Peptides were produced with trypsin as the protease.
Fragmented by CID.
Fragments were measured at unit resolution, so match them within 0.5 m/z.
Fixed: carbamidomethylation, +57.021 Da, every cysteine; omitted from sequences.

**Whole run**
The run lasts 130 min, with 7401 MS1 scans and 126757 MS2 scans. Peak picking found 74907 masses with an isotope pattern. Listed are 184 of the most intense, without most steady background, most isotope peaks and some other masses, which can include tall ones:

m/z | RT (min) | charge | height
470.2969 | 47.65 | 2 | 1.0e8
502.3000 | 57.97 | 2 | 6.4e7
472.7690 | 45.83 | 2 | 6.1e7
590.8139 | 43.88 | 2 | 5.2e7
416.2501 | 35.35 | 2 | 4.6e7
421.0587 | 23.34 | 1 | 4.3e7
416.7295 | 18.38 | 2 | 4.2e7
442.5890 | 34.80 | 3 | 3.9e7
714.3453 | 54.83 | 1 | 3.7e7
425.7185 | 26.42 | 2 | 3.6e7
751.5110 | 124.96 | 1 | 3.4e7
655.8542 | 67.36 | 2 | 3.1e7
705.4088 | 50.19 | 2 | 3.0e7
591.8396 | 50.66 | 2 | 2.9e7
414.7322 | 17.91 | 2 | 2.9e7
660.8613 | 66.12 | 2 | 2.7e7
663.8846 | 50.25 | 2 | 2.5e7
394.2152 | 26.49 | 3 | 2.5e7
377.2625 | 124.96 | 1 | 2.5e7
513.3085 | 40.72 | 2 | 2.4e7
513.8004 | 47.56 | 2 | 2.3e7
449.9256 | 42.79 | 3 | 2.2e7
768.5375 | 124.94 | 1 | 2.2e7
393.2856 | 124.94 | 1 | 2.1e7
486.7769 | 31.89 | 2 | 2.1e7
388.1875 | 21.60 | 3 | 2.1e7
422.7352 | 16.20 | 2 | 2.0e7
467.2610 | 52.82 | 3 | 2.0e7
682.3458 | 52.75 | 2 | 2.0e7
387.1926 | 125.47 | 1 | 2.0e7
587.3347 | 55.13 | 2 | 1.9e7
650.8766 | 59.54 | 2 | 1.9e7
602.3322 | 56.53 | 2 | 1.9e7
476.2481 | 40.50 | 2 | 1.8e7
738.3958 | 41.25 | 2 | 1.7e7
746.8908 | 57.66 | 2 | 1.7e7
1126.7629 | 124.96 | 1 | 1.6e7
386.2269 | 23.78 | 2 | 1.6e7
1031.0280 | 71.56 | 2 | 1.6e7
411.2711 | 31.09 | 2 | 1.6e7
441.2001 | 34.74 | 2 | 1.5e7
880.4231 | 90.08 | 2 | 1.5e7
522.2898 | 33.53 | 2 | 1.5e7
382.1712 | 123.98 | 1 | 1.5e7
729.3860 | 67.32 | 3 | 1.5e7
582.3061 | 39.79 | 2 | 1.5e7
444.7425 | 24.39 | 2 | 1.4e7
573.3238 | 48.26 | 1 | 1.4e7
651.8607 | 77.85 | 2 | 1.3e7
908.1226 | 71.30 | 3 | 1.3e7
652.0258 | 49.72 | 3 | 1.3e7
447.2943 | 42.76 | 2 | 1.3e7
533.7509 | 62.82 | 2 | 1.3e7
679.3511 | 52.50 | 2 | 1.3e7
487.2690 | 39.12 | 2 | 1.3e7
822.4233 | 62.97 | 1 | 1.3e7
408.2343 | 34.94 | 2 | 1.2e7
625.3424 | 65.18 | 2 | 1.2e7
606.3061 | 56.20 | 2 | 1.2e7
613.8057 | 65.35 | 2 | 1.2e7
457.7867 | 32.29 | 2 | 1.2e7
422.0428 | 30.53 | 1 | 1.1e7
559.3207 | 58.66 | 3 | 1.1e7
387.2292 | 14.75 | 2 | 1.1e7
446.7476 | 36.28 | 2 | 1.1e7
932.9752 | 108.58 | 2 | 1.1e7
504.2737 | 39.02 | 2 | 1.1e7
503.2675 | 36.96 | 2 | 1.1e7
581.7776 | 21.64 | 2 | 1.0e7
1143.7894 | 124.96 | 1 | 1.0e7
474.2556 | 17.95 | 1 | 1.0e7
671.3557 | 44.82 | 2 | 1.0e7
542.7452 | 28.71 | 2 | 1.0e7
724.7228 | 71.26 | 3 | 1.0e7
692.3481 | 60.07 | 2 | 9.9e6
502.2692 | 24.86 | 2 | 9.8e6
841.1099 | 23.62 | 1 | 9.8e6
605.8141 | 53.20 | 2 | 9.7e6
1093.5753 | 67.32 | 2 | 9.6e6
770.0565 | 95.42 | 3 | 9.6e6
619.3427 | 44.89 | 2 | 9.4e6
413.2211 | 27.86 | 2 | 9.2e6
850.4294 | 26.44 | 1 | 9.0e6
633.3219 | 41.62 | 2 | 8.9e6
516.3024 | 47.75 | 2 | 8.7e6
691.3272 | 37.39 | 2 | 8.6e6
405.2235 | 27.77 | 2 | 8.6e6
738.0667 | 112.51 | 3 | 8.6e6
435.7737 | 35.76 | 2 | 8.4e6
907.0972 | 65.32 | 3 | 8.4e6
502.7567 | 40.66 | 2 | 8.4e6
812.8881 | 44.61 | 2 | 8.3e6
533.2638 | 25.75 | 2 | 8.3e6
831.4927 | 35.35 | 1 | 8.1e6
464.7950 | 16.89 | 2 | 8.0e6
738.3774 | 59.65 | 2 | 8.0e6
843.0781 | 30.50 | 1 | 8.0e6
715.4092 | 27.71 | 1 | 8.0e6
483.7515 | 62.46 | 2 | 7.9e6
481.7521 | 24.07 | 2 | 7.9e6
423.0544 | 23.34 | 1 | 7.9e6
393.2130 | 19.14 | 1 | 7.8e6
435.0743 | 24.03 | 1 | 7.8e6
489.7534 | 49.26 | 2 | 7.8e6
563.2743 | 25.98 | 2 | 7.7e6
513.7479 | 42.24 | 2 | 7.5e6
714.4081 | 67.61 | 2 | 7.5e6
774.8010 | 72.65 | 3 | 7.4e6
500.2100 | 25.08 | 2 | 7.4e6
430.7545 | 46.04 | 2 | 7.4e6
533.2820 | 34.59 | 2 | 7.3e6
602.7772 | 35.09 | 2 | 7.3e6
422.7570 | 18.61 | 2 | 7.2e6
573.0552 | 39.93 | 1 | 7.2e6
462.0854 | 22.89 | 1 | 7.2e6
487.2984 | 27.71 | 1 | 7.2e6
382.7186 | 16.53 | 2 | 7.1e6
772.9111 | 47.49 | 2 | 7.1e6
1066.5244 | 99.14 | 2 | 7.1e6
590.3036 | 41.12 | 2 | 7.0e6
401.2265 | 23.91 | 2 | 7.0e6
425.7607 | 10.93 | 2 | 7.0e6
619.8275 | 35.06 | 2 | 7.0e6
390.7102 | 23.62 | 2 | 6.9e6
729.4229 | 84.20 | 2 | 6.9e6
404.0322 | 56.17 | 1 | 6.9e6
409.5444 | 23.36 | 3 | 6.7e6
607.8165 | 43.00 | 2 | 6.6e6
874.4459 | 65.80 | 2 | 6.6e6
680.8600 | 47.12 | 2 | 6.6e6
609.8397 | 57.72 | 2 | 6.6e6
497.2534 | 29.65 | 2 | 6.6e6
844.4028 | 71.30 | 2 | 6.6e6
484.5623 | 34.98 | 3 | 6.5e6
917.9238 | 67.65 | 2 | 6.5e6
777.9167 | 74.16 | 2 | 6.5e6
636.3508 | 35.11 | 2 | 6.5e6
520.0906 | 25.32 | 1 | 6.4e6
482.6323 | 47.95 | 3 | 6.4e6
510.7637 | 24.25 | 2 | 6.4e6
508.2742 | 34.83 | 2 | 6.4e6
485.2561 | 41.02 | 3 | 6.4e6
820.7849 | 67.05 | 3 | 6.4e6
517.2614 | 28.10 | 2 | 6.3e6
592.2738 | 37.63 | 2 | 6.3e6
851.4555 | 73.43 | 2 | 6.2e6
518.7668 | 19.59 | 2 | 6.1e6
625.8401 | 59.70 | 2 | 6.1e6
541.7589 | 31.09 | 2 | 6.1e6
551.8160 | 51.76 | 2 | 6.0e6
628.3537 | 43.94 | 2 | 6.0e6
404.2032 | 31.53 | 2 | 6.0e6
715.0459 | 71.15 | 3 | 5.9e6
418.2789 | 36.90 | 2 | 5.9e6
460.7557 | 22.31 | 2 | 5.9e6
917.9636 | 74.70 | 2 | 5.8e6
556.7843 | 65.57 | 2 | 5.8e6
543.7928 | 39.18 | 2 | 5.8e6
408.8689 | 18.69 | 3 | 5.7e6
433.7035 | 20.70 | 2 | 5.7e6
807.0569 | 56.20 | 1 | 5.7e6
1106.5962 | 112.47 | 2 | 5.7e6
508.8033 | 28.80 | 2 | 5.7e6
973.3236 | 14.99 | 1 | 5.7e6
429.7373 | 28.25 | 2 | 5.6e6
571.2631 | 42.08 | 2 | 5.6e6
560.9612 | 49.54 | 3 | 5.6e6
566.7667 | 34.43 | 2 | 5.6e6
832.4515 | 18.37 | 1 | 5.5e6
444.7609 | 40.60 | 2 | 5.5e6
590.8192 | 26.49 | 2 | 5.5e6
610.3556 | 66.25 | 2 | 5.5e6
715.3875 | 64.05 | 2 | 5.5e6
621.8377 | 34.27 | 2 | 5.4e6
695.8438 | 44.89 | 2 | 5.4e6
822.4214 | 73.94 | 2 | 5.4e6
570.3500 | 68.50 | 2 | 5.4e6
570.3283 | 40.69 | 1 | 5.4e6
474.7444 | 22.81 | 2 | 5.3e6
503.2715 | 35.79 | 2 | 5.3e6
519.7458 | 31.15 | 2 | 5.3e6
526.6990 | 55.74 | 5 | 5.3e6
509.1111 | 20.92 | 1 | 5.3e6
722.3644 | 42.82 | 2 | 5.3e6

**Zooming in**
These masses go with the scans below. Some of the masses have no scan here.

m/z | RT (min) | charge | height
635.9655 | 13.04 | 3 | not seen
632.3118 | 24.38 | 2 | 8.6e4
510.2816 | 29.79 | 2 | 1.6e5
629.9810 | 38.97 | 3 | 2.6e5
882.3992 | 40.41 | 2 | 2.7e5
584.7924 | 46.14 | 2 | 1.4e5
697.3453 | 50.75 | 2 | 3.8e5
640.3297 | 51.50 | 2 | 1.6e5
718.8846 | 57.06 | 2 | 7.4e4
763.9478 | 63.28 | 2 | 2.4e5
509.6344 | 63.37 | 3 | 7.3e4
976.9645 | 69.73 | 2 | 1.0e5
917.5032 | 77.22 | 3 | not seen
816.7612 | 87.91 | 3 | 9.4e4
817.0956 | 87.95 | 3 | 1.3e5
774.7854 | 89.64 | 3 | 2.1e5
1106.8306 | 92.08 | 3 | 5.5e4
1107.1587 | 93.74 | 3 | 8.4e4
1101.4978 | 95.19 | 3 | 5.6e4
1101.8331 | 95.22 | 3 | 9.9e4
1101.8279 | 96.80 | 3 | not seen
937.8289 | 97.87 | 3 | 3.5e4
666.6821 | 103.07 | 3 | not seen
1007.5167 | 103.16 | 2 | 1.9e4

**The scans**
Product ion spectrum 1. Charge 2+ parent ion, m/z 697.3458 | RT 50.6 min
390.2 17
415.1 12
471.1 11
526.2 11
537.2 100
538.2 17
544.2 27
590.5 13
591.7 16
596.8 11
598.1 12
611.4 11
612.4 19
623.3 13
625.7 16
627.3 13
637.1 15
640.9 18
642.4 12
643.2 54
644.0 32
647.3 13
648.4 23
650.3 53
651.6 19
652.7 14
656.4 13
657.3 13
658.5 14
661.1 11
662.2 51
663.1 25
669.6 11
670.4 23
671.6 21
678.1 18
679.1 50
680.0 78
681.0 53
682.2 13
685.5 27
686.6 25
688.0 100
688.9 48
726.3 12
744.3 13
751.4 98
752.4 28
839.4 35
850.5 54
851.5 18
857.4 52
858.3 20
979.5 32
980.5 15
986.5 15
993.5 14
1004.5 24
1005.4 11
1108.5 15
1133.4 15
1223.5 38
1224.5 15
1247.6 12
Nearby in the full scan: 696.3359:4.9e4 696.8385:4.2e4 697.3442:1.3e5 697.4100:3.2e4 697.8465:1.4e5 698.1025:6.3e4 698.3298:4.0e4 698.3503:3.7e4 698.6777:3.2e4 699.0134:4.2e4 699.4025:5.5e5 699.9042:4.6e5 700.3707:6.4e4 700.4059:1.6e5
Match: VADEEVTLFQDK
Posterior probability: 99%
What each peak is: 390.2 y3 | 537.2 y4 | 650.3 y5 | 751.4 y6 | 850.5 y7 | 979.5 y8 | 1108.5 y9 | 1223.5 y10 | 612.4 y10(2+) | 415.1 b4 | 544.2 b5 | 643.2 b6 | 744.3 b7 | 857.4 b8 | 1004.5 b9 | 1247.6 b11 | 526.2 b5-H2O | 726.3 b7-H2O | 839.4 b8-H2O | 986.5 b9-H2O | 688.0 p-H2O(2+) | 538.2 y4 isotope | 752.4 y6 isotope | 851.5 y7 isotope | 858.3 b8 isotope | 980.5 y8 isotope | 1005.4 b9 isotope | 1224.5 y10 isotope

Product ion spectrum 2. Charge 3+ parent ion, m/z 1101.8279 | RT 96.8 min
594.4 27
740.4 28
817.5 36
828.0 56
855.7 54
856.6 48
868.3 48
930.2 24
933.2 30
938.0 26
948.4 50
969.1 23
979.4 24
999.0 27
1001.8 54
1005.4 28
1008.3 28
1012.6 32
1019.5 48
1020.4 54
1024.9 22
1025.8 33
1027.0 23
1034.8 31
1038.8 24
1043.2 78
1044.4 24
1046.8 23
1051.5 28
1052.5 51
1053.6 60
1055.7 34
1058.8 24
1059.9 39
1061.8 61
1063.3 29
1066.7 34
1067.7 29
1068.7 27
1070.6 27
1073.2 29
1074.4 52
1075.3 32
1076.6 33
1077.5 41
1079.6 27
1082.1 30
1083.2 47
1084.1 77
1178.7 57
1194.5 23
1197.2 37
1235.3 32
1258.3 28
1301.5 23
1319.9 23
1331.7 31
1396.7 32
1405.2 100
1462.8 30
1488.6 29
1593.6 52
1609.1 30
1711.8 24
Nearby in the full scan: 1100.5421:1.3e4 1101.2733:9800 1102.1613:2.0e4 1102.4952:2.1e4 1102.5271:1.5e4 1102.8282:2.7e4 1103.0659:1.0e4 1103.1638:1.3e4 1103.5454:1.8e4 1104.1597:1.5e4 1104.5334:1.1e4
Match: MSFEPQDLN(+0.98)GDTSGLGPFELDALQDWEYK
Posterior probability: 65%
Also possible: other, probability 35%
What each peak is: 740.4 y5 | 868.3 y6 | 1052.5 y8 | 855.7 y14(2+) | 1034.8 y18(2+) | 1178.7 y21(2+) | 1405.2 y25(2+) | 948.4 b8 | 1063.3 b9 | 1593.6 b15 | 1012.6 b19(2+) | 1059.9 b20-H2O(2+) | 1488.6 b27-H2O(2+) | 1235.3 b11 or y22(2+)

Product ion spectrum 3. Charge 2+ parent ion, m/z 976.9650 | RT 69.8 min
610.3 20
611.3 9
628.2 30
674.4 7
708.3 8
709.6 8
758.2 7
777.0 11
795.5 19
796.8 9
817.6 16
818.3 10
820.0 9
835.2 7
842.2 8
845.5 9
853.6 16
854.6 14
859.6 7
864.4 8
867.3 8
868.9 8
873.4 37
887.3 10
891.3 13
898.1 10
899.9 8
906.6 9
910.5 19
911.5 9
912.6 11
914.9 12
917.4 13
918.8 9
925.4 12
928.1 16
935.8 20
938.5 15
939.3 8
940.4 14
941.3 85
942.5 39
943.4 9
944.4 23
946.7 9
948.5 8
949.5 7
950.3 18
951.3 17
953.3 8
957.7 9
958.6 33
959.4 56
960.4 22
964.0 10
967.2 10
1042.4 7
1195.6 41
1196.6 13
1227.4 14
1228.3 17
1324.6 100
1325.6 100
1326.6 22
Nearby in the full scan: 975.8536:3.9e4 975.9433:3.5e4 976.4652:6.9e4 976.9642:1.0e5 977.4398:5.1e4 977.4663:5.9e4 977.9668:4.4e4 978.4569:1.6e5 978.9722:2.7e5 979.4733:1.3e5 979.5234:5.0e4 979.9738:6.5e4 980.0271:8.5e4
Match: ASCPLVPVDFASPSSFDR picked at isotope +1
Posterior probability: 55%
Also possible: other, probability 45%
What each peak is: 708.3 y6 | 795.5 y7 | 1227.4 y11 | 1324.6 y12 | 817.6 y15(2+) | 941.3 y17(2+) | 628.2 b6 | 610.3 b6-H2O | 1325.6 y12 isotope

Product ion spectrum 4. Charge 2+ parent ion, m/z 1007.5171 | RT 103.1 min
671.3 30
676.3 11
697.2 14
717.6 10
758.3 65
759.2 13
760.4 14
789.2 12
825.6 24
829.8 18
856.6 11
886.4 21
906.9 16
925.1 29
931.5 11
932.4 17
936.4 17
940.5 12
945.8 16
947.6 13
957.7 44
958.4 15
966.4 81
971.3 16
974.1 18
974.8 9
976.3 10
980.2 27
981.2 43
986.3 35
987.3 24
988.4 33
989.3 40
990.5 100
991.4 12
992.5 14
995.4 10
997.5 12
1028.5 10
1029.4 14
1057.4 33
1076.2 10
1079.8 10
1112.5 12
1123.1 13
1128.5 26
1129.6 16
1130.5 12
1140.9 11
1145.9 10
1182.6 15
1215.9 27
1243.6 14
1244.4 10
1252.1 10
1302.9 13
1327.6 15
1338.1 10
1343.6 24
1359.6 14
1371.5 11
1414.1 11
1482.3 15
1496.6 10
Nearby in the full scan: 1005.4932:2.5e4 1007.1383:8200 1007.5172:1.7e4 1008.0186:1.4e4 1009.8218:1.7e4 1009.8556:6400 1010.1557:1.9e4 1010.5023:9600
Match: (+42.01)-M(+15.99)DITQILLAAQSPDGNLR
Posterior probability: 90%
What each peak is: 671.3 y6 | 758.3 y7 | 886.4 y8 | 957.7 y9 | 1028.5 y10 | 760.4 b6 | 986.3 b8 | 1057.4 b9 | 1128.5 b10 | 1343.6 b12 | 958.4 a8 | 759.2 y7 isotope | 987.3 b8 isotope | 1129.6 b10 isotope

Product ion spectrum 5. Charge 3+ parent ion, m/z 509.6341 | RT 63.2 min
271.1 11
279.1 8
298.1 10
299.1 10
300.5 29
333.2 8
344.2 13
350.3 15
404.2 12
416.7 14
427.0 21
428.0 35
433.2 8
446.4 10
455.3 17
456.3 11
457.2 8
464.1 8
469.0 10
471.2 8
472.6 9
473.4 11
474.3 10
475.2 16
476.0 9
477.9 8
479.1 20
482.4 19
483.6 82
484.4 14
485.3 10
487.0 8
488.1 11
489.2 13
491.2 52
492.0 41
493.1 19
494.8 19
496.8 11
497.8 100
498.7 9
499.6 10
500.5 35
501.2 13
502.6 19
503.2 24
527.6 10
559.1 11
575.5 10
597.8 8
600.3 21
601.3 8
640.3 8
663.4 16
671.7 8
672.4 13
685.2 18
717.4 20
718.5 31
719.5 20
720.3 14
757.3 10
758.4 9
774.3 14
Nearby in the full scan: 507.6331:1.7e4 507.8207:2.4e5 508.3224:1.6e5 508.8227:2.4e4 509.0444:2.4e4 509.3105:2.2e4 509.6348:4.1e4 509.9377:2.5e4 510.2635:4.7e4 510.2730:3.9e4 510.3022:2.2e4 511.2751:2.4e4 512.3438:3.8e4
Match: ALLLQTLSSPVASAR
Posterior probability: 99%
What each peak is: 333.2 y3 | 404.2 y4 | 503.2 y5 | 600.3 y6 | 344.2 y7(2+) | 774.3 y8 | 494.8 y10(2+) | 559.1 y11(2+) | 298.1 b3 | 640.3 b6 | 597.8 b12(2+) | 601.3 y6 isotope

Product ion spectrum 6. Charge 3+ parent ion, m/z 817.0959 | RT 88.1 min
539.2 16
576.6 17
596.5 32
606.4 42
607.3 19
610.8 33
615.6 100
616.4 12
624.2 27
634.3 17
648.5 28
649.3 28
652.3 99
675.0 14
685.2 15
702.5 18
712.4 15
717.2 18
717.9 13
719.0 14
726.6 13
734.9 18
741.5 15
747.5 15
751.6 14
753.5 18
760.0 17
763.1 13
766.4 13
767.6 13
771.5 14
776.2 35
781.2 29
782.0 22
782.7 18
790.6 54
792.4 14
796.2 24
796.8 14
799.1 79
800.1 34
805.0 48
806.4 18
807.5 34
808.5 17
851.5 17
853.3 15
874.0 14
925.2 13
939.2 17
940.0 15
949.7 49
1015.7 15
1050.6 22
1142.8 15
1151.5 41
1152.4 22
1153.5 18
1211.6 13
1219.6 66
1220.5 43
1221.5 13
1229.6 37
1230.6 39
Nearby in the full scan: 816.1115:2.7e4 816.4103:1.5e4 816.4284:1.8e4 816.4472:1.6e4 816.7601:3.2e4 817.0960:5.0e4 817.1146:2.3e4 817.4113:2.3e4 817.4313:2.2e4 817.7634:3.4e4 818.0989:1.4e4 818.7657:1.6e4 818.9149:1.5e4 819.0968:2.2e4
Match: none found

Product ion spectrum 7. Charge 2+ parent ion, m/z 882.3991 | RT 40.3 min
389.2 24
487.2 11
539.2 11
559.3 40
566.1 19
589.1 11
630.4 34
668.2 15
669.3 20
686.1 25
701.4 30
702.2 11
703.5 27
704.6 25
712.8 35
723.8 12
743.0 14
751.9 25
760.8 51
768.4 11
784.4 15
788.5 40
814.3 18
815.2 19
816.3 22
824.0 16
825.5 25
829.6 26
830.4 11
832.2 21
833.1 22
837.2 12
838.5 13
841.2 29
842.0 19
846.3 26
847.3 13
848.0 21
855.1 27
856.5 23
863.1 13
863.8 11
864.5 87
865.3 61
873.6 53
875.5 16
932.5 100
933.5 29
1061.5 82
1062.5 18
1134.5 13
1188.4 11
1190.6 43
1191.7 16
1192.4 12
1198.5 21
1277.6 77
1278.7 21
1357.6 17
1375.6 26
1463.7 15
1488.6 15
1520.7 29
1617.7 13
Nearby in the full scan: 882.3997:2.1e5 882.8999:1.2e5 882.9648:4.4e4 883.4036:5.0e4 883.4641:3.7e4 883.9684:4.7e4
Match: NEGGESEEGSSAAGLLEK
Posterior probability: 99%
What each peak is: 389.2 y3 | 559.3 y5 | 630.4 y6 | 701.4 y7 | 788.5 y8 | 875.5 y9 | 932.5 y10 | 1061.5 y11 | 1190.6 y12 | 1277.6 y13 | 1463.7 y15 | 1520.7 y16 | 760.8 y16(2+) | 825.5 y17(2+) | 487.2 b5 | 832.2 b8 | 1134.5 b12 | 1375.6 b15 | 1488.6 b16 | 1617.7 b17 | 686.1 b7-NH3 | 814.3 b8-H2O | 815.2 b8-NH3 | 1188.4 b13-NH3 | 1357.6 b15-H2O | 873.6 p-H2O(2+) | 933.5 y10 isotope | 1062.5 y11 isotope | 1191.7 y12 isotope | 1278.7 y13 isotope

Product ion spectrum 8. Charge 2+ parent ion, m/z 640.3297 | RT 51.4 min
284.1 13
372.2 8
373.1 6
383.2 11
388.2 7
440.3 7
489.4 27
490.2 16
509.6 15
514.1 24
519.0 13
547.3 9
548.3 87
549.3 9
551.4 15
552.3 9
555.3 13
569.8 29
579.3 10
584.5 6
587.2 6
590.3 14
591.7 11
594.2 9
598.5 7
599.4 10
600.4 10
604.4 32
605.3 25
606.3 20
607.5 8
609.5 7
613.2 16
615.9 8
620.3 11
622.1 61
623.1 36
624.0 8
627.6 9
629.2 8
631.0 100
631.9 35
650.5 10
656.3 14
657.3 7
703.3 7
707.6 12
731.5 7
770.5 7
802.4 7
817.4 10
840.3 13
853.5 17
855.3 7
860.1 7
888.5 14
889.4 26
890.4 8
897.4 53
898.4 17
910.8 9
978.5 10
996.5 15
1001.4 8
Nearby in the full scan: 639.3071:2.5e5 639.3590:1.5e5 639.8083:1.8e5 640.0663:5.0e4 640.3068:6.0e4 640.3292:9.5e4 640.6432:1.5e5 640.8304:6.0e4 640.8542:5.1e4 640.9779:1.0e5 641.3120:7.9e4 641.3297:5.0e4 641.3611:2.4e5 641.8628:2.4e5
Match: GLLVGGFSEDASK
Posterior probability: 99%
What each peak is: 840.3 y8 | 897.4 y9 | 996.5 y10 | 555.3 y11(2+) | 284.1 b3 | 383.2 b4 | 440.3 b5 | 731.5 b8 | 978.5 y10-H2O | 703.3 a8 | 631.0 p-H2O(2+) | 898.4 y9 isotope

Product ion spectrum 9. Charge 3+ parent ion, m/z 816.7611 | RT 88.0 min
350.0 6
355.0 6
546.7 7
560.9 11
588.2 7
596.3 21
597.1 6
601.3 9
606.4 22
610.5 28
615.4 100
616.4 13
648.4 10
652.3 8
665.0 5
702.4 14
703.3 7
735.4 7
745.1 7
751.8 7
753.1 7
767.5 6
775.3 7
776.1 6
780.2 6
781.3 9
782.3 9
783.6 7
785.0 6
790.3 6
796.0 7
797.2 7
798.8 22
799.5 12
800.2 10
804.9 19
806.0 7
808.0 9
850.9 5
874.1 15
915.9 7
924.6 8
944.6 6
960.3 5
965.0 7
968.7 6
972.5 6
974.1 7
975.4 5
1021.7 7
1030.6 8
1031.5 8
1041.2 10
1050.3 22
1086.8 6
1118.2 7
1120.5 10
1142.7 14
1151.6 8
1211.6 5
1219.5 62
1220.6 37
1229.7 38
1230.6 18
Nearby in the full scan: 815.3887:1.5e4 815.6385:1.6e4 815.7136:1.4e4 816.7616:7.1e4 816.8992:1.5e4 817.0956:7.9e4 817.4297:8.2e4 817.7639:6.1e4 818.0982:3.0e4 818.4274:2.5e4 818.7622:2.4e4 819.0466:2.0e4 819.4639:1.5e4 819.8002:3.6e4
Match: YWYELDHIVPTSELTVLLEK
Posterior probability: 99%
What each peak is: 601.3 y5 | 702.4 y6 | 944.6 y8 | 1031.5 y9 | 1229.7 y11 | 615.4 y11(2+) | 665.0 y12(2+) | 968.7 y17(2+) | 1050.3 y18(2+) | 1120.5 b8 | 560.9 b8(2+) | 1219.5 b9 | 610.5 b9(2+) | 753.1 b12(2+) | 874.1 b14(2+) | 924.6 b15(2+) | 974.1 b16(2+) | 1030.6 b17(2+) | 1151.6 b19(2+) | 606.4 y11-H2O(2+) | 1041.2 y18-H2O(2+) | 965.0 b16-H2O(2+) | 1142.7 b19-H2O(2+) | 703.3 y6 isotope | 1220.6 b9 isotope | 1230.6 y11 isotope

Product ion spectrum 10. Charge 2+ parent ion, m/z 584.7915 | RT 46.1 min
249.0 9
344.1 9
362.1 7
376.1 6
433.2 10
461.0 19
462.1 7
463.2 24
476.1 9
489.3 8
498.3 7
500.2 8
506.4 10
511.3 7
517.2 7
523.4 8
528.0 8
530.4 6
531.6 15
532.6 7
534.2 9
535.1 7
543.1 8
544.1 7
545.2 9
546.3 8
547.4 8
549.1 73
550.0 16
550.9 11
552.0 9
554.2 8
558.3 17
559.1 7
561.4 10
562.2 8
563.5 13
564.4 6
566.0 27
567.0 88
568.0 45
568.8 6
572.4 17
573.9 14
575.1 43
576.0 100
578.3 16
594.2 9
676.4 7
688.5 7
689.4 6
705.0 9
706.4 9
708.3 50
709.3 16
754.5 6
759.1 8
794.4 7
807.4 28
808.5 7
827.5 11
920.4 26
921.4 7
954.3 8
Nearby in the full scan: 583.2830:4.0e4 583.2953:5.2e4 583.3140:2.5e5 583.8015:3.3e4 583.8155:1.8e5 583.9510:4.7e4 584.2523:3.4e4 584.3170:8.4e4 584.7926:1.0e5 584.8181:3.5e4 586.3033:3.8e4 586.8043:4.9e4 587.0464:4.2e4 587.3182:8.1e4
Match: FTLVNMSSNR
Posterior probability: 99%
What each peak is: 376.1 y3 | 463.2 y4 | 594.2 y5 | 708.3 y6 | 807.4 y7 | 920.4 y8 | 511.3 y9(2+) | 249.0 b2 | 362.1 b3 | 706.4 b6 | 344.1 b3-H2O | 558.3 b5-NH3 | 433.2 a4 | 576.0 p-H2O(2+) | 559.1 b5-NH3 isotope | 709.3 y6 isotope | 808.5 y7 isotope | 921.4 y8 isotope

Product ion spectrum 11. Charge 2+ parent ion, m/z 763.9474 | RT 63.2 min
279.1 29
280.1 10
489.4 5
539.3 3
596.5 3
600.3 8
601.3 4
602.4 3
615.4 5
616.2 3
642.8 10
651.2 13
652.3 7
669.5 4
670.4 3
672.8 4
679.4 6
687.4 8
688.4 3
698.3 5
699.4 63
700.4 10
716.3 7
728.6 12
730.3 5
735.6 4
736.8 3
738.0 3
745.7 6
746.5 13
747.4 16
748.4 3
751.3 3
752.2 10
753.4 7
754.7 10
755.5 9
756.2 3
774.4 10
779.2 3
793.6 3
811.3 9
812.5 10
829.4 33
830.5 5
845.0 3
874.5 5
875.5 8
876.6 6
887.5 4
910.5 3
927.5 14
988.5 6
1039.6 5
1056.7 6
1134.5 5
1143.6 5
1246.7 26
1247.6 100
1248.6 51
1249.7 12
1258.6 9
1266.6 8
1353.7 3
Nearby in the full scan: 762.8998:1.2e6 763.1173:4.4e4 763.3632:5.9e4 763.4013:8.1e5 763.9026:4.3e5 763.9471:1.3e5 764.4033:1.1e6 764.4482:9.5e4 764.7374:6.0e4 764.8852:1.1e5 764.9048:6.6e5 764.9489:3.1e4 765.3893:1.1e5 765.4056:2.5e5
Match: ALLLQTLSSPVASAR
Posterior probability: 90%
What each peak is: 600.3 y6 | 687.4 y7 | 774.4 y8 | 887.5 y9 | 988.5 y10 | 615.4 y12(2+) | 728.6 y14(2+) | 539.3 b5 | 927.5 b9 | 735.6 b7-H2O | 910.5 b9-NH3 | 812.5 a8 | 754.7 p-H2O(2+) | 688.4 y7 isotope

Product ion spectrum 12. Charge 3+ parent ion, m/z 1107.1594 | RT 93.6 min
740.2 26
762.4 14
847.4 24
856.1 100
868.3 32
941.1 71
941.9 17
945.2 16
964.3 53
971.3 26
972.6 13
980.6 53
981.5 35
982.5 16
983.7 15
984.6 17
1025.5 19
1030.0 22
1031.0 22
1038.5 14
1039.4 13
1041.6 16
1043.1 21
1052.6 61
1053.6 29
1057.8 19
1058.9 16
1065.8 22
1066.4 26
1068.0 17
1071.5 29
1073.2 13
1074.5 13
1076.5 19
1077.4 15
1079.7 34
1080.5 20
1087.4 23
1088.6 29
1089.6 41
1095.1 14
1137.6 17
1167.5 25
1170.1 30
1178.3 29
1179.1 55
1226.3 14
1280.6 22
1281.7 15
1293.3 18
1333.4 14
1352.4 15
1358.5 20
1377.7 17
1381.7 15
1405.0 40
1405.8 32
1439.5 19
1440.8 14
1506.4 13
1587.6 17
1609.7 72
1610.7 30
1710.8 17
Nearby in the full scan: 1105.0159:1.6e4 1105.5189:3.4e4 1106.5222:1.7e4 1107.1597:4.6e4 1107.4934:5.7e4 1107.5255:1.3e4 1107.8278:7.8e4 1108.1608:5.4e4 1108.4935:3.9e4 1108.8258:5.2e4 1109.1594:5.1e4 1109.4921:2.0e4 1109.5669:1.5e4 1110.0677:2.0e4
Match: M(+15.99)SFEPQDLN(+0.98)GDTSGLGPFELDALQDWEYK
Posterior probability: 80%
Also possible: other, probability 20%
What each peak is: 740.2 y5 | 868.3 y6 | 1052.6 y8 | 1167.5 y9 | 1280.6 y10 | 1710.8 y14 | 856.1 y14(2+) | 941.1 y16(2+) | 984.6 y17(2+) | 1405.0 y25(2+) | 964.3 b8 | 1079.7 b9 | 1352.4 b12 | 1439.5 b13 | 1609.7 b15 | 1587.6 b28(2+) | 1068.0 b20-H2O(2+) | 1053.6 y8 isotope | 1080.5 b9 isotope | 1281.7 y10 isotope | 1610.7 b15 isotope

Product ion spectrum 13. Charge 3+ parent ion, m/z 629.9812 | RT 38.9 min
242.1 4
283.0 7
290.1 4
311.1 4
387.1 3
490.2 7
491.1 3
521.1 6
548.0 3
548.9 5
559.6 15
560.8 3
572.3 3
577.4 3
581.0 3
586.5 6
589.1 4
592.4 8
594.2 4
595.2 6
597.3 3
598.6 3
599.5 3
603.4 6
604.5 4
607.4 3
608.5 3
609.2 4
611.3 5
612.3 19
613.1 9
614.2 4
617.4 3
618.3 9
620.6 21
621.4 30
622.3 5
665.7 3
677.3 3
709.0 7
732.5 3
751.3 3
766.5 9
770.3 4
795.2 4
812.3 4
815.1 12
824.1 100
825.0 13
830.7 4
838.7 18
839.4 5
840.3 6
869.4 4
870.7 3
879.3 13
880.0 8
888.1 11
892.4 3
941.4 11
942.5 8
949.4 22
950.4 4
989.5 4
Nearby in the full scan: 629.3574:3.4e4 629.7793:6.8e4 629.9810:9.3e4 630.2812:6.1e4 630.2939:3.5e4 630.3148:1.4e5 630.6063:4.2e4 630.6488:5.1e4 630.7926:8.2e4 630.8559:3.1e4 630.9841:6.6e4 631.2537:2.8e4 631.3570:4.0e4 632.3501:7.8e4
Match: IQDDSLTGHTSSVDIATK
Posterior probability: 90%
What each peak is: 709.0 y14(2+) | 766.5 y15(2+) | 824.1 y16(2+) | 888.1 y17(2+) | 592.4 y17(3+) | 242.1 b2 | 815.1 y16-H2O(2+) | 949.4 b9-H2O | 879.3 y17-H2O(2+) or y17-NH3(2+) | 950.4 b9-H2O isotope

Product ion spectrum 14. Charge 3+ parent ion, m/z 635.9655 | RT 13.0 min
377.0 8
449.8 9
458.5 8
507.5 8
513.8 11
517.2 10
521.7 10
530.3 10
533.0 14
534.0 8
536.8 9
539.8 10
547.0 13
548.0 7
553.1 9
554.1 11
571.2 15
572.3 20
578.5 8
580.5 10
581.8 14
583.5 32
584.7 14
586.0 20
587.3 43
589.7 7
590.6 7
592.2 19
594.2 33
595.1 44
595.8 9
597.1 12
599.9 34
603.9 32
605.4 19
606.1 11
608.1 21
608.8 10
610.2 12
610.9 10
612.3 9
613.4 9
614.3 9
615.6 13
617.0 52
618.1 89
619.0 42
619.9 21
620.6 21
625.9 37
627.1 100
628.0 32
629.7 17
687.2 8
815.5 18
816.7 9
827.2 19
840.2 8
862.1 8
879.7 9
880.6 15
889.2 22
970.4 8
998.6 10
Match: KPNATEADAAGSSGDKEEK picked at isotope +1
Posterior probability: 40%
Also possible: other, probability 60%
What each peak is: 539.8 y11(2+) | 840.2 y17(2+) | 889.2 y18(2+) | 827.2 b8 | 449.8 b9(2+) | 513.8 b11(2+) | 815.5 b17(2+)

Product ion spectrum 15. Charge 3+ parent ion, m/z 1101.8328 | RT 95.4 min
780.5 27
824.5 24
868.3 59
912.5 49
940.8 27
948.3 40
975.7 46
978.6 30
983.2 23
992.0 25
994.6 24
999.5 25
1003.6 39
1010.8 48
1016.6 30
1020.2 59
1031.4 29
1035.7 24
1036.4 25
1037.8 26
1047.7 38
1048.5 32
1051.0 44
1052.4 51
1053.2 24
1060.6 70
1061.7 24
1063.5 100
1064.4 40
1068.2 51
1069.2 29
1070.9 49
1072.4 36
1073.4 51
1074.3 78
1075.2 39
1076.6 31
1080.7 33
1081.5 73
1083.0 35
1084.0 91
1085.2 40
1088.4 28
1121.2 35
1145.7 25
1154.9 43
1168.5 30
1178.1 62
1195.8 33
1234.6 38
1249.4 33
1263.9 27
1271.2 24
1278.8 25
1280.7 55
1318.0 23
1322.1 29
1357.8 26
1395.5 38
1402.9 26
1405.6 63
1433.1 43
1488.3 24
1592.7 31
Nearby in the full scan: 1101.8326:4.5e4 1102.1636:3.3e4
Match: MSFEPQDLNGDTSGLGPFELDALQDWEYK picked at isotope +1
Posterior probability: 90%
What each peak is: 868.3 y6 | 1052.4 y8 | 1280.7 y10 | 912.5 y15(2+) | 940.8 y16(2+) | 1121.2 y20(2+) | 1178.1 y21(2+) | 1234.6 y22(2+) | 948.3 b8 | 1592.7 b15 | 1433.1 b26(2+) | 1488.3 b27-H2O(2+)

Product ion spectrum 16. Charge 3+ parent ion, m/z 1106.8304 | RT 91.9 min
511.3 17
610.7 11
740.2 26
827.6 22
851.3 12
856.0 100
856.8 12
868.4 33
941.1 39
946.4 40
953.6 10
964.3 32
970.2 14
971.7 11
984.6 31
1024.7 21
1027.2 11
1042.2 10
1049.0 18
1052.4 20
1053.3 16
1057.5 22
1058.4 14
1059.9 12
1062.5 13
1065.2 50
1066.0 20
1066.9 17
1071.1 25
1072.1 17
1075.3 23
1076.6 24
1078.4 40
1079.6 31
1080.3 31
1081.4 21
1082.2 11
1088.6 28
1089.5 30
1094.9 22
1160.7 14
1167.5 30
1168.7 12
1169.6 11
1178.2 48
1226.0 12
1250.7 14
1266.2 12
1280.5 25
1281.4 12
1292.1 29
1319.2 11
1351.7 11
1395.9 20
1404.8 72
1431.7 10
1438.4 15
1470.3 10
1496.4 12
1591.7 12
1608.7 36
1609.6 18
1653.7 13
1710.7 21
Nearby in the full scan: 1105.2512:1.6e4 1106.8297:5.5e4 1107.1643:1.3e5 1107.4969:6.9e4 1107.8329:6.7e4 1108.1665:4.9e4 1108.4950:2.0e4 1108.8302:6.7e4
Match: M(+15.99)SFEPQDLNGDTSGLGPFELDALQDWEYK
Posterior probability: 99%
What each peak is: 740.2 y5 | 868.4 y6 | 1052.4 y8 | 1167.5 y9 | 1280.5 y10 | 1653.7 y13 | 827.6 y13(2+) | 1710.7 y14 | 856.0 y14(2+) | 941.1 y16(2+) | 984.6 y17(2+) | 1178.2 y21(2+) | 1292.1 y23(2+) | 1404.8 y25(2+) | 964.3 b8 | 1078.4 b9 | 1438.4 b13 | 1608.7 b15 | 1076.6 b20(2+) | 1226.0 b23(2+) | 1431.7 b26-H2O(2+) | 851.3 b7 or y6-NH3 | 946.4 b18-H2O(2+) or b8-H2O | 1053.3 y8 isotope | 1079.6 b9 isotope | 1281.4 y10 isotope | 1609.6 b15 isotope

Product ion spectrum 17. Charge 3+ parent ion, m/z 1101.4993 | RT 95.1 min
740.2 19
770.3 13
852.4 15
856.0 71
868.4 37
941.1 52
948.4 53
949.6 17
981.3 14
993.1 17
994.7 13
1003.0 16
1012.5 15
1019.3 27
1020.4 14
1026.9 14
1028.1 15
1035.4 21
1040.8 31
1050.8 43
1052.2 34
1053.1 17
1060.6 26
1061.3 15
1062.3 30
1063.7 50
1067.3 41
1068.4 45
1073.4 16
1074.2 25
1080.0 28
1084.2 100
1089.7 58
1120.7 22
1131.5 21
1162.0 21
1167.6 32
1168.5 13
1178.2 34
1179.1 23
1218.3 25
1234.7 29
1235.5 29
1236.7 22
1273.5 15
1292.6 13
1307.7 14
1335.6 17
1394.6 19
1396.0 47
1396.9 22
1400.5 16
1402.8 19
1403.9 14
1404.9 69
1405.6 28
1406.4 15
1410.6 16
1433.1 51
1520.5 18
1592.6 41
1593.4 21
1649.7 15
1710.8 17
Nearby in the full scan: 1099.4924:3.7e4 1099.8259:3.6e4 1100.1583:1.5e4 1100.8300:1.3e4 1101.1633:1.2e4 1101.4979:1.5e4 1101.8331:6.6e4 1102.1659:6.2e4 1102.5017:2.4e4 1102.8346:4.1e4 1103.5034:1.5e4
Compared with scan 16, this peptide measures about 15.99 Da lighter. Recurring here: that scan's y8, y9, y14, y14(2+), y16(2+), y21(2+), y23(2+) and y25(2+). Shifted by that mass, divided by the ion's charge: that scan's b8 to 948.4, b9 to 1062.3, b15 to 1592.6, b20(2+) to 1068.4, b23(2+) to 1218.3.
Match: MSFEPQDLNGDTSGLGPFELDALQDWEYK
Posterior probability: 99%
What each peak is: 740.2 y5 | 868.4 y6 | 981.3 y7 | 1052.2 y8 | 1167.6 y9 | 1710.8 y14 | 856.0 y14(2+) | 941.1 y16(2+) | 1178.2 y21(2+) | 1234.7 y22(2+) | 1292.6 y23(2+) | 1404.9 y25(2+) | 948.4 b8 | 1062.3 b9 | 1335.6 b12 | 1592.6 b15 | 1649.7 b16 | 1068.4 b20(2+) | 1218.3 b23(2+) | 1433.1 b26(2+) | 1003.0 b19-H2O(2+) | 1394.6 a13 | 1035.4 y8-NH3 or y18(2+) | 949.6 b8 isotope | 1053.1 y8 isotope | 1168.5 y9 isotope | 1593.4 b15 isotope

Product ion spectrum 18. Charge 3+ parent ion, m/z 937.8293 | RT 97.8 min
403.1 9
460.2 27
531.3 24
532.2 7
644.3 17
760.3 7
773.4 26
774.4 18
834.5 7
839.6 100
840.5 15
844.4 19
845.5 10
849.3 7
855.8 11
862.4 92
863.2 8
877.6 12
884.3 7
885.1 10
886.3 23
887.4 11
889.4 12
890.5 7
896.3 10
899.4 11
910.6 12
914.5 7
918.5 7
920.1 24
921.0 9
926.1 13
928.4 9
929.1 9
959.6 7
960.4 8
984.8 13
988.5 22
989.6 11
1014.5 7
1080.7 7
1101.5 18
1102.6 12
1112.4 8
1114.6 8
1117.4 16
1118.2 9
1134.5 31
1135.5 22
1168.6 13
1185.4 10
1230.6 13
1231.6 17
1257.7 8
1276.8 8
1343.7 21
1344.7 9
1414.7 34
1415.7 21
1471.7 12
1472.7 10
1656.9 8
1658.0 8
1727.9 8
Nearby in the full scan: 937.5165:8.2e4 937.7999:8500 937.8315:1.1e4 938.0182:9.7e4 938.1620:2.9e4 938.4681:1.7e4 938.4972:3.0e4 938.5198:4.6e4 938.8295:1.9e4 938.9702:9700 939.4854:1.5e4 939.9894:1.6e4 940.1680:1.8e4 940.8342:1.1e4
Match: FADLFNANQLPPLLNEGIMDPQILK
Posterior probability: 90%
What each peak is: 844.4 y7 | 1014.5 y9 | 1257.7 y11 | 839.6 y15(2+) | 896.3 y16(2+) | 960.4 y17(2+) | 1134.5 b10 | 1231.6 b11 | 899.4 b16(2+) | 928.4 b17(2+) | 984.8 b18(2+) | 1276.8 b23(2+) | 1230.6 y22-H2O(2+) | 1117.4 b10-NH3 | 845.5 y7 isotope | 1118.2 b10-NH3 isotope | 1135.5 b10 isotope

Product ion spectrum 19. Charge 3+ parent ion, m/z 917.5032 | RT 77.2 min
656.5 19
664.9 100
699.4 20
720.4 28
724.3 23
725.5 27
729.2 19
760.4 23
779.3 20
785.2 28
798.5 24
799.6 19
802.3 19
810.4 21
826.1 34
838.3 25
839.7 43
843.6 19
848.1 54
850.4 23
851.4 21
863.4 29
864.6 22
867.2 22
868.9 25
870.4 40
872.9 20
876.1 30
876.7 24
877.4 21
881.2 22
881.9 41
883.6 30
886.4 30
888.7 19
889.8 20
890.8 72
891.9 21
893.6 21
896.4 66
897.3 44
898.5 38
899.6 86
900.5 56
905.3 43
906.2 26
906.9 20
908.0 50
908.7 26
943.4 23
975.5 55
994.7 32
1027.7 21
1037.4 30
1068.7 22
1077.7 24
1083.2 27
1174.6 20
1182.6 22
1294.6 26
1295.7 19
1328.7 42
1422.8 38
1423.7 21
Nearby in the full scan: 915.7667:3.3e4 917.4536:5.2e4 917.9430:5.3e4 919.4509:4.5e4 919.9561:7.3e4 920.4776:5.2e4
Match: PLFQLVQGQGIIQPQQPAQYEVIR
Posterior probability: 90%
What each peak is: 975.5 y8 | 1328.7 y11 | 664.9 y11(2+) | 729.2 y12(2+) | 870.4 y15(2+) | 883.6 b8 | 1294.6 b12 | 1422.8 b13 | 760.4 b14(2+) | 888.7 b16(2+) | 1182.6 b21(2+) | 798.5 a7 | 1295.7 b12 isotope | 1423.7 b13 isotope

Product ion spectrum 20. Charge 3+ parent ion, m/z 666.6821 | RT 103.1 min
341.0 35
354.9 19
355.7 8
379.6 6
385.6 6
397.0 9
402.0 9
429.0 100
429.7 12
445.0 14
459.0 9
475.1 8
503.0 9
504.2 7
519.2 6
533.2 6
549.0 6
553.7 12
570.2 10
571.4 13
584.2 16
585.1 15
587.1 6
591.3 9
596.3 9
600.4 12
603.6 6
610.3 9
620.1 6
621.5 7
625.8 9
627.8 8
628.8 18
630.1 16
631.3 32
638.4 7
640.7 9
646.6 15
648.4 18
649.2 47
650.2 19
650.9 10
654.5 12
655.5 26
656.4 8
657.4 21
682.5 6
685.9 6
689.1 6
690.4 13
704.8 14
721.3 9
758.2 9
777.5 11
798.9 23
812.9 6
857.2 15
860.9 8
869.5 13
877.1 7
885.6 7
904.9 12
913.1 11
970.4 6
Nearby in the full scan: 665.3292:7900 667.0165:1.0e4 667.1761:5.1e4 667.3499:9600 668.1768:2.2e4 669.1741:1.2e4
Match: (+42.01)-MDITQILLAAQSPDGNLR
Posterior probability: 99%
What each peak is: 758.2 y7 | 571.4 y11(2+) | 627.8 y12(2+) | 631.3 b5 | 970.4 b8 | 655.5 b12-H2O(2+) | 798.9 y15(2+) or b15(2+)

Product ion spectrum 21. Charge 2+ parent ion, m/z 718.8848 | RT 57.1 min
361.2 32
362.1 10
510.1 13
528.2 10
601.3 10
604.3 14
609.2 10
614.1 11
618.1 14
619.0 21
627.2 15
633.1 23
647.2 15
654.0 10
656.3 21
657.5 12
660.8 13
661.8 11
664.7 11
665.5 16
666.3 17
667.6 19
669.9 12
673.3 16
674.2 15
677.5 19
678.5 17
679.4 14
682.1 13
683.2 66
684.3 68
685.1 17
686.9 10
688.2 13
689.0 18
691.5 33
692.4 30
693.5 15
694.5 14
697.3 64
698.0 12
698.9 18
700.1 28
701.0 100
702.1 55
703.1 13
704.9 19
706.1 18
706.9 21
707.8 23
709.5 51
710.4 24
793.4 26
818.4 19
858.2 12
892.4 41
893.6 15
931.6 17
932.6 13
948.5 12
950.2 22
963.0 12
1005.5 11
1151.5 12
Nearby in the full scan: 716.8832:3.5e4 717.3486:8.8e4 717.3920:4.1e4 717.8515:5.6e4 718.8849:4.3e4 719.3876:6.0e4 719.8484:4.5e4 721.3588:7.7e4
Match: TALGYIDVEATGVK
Posterior probability: 90%
What each peak is: 604.3 y6 | 818.4 y8 | 931.6 y9 | 1151.5 y11 | 633.1 y12(2+) | 601.3 b6-H2O | 709.5 p-H2O(2+) | 932.6 y9 isotope

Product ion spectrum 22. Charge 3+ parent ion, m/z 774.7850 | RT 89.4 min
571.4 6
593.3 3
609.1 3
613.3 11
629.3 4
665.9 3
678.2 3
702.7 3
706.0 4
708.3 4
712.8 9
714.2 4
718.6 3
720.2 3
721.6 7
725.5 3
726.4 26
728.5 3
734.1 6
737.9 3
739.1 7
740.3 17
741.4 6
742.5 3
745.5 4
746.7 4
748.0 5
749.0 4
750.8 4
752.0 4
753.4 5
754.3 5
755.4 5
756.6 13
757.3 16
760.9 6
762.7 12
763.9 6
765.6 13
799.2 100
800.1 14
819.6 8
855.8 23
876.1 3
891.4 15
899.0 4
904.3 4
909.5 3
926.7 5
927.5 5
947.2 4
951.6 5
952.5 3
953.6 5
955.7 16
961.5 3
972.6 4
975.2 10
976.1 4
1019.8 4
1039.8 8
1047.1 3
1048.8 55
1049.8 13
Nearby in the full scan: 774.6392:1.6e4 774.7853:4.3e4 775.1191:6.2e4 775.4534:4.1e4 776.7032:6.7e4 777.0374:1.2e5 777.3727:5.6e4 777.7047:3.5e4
Match: LIGEEAIPAVLPQVVDLLAHPK
Posterior probability: 99%
What each peak is: 799.2 y15(2+) | 855.8 y16(2+) | 891.4 y17(2+) | 955.7 y18(2+) | 1048.8 y20(2+) | 613.3 b6 | 726.4 b7 | 765.6 b15(2+) | 756.6 b15-H2O(2+)

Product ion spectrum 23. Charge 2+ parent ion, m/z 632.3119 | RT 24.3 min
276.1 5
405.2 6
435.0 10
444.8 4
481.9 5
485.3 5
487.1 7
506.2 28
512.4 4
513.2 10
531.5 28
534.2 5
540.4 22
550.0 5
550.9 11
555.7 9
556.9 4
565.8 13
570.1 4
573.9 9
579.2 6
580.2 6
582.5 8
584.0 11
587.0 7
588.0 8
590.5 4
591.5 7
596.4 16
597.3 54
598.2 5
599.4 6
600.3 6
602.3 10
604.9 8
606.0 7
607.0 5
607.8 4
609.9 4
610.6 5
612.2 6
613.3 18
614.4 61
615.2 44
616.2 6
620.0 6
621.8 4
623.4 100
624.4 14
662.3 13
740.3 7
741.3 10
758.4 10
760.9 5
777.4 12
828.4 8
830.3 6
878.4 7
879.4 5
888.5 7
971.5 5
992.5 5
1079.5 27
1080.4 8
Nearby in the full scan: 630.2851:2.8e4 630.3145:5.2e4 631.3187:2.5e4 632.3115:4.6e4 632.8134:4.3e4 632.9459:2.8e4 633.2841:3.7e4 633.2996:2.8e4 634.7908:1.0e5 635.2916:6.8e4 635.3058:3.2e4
Match: AISNTDGVTETR
Posterior probability: 99%
What each peak is: 276.1 y2 | 405.2 y3 | 506.2 y4 | 662.3 y6 | 777.4 y7 | 878.4 y8 | 992.5 y9 | 1079.5 y10 | 540.4 y10(2+) | 602.3 b6 | 758.4 b8 | 531.5 y10-H2O(2+) | 740.3 b8-H2O | 741.3 b8-NH3 | 971.5 b10-NH3 | 623.4 p-H2O(2+) | 879.4 y8 isotope | 1080.4 y10 isotope

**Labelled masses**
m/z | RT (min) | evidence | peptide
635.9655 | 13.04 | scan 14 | KPNATEADAAGSSGDKEEK picked at isotope +1 (only a guess)
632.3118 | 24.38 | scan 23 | AISNTDGVTETR
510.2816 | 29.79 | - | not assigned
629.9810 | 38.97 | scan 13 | IQDDSLTGHTSSVDIATK
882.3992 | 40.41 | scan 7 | NEGGESEEGSSAAGLLEK
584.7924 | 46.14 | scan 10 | FTLVNMSSNR
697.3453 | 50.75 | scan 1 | VADEEVTLFQDK
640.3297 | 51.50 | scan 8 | GLLVGGFSEDASK
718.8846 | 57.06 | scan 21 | TALGYIDVEATGVK
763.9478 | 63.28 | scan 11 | ALLLQTLSSPVASAR
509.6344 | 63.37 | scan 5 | ALLLQTLSSPVASAR
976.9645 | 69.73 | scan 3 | ASCPLVPVDFASPSSFDR picked at isotope +1 (uncertain)
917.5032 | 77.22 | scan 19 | PLFQLVQGQGIIQPQQPAQYEVIR
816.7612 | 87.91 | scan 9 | YWYELDHIVPTSELTVLLEK
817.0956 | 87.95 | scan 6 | not assigned
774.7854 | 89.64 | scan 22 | LIGEEAIPAVLPQVVDLLAHPK
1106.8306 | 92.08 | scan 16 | M(+15.99)SFEPQDLNGDTSGLGPFELDALQDWEYK
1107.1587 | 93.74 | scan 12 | M(+15.99)SFEPQDLN(+0.98)GDTSGLGPFELDALQDWEYK (uncertain)
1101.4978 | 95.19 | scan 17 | MSFEPQDLNGDTSGLGPFELDALQDWEYK
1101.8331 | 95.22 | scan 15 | MSFEPQDLNGDTSGLGPFELDALQDWEYK picked at isotope +1
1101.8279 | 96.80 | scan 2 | MSFEPQDLN(+0.98)GDTSGLGPFELDALQDWEYK (uncertain)
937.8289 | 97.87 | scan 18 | FADLFNANQLPPLLNEGIMDPQILK
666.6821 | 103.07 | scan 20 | (+42.01)-MDITQILLAAQSPDGNLR
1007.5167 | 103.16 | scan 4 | (+42.01)-M(+15.99)DITQILLAAQSPDGNLR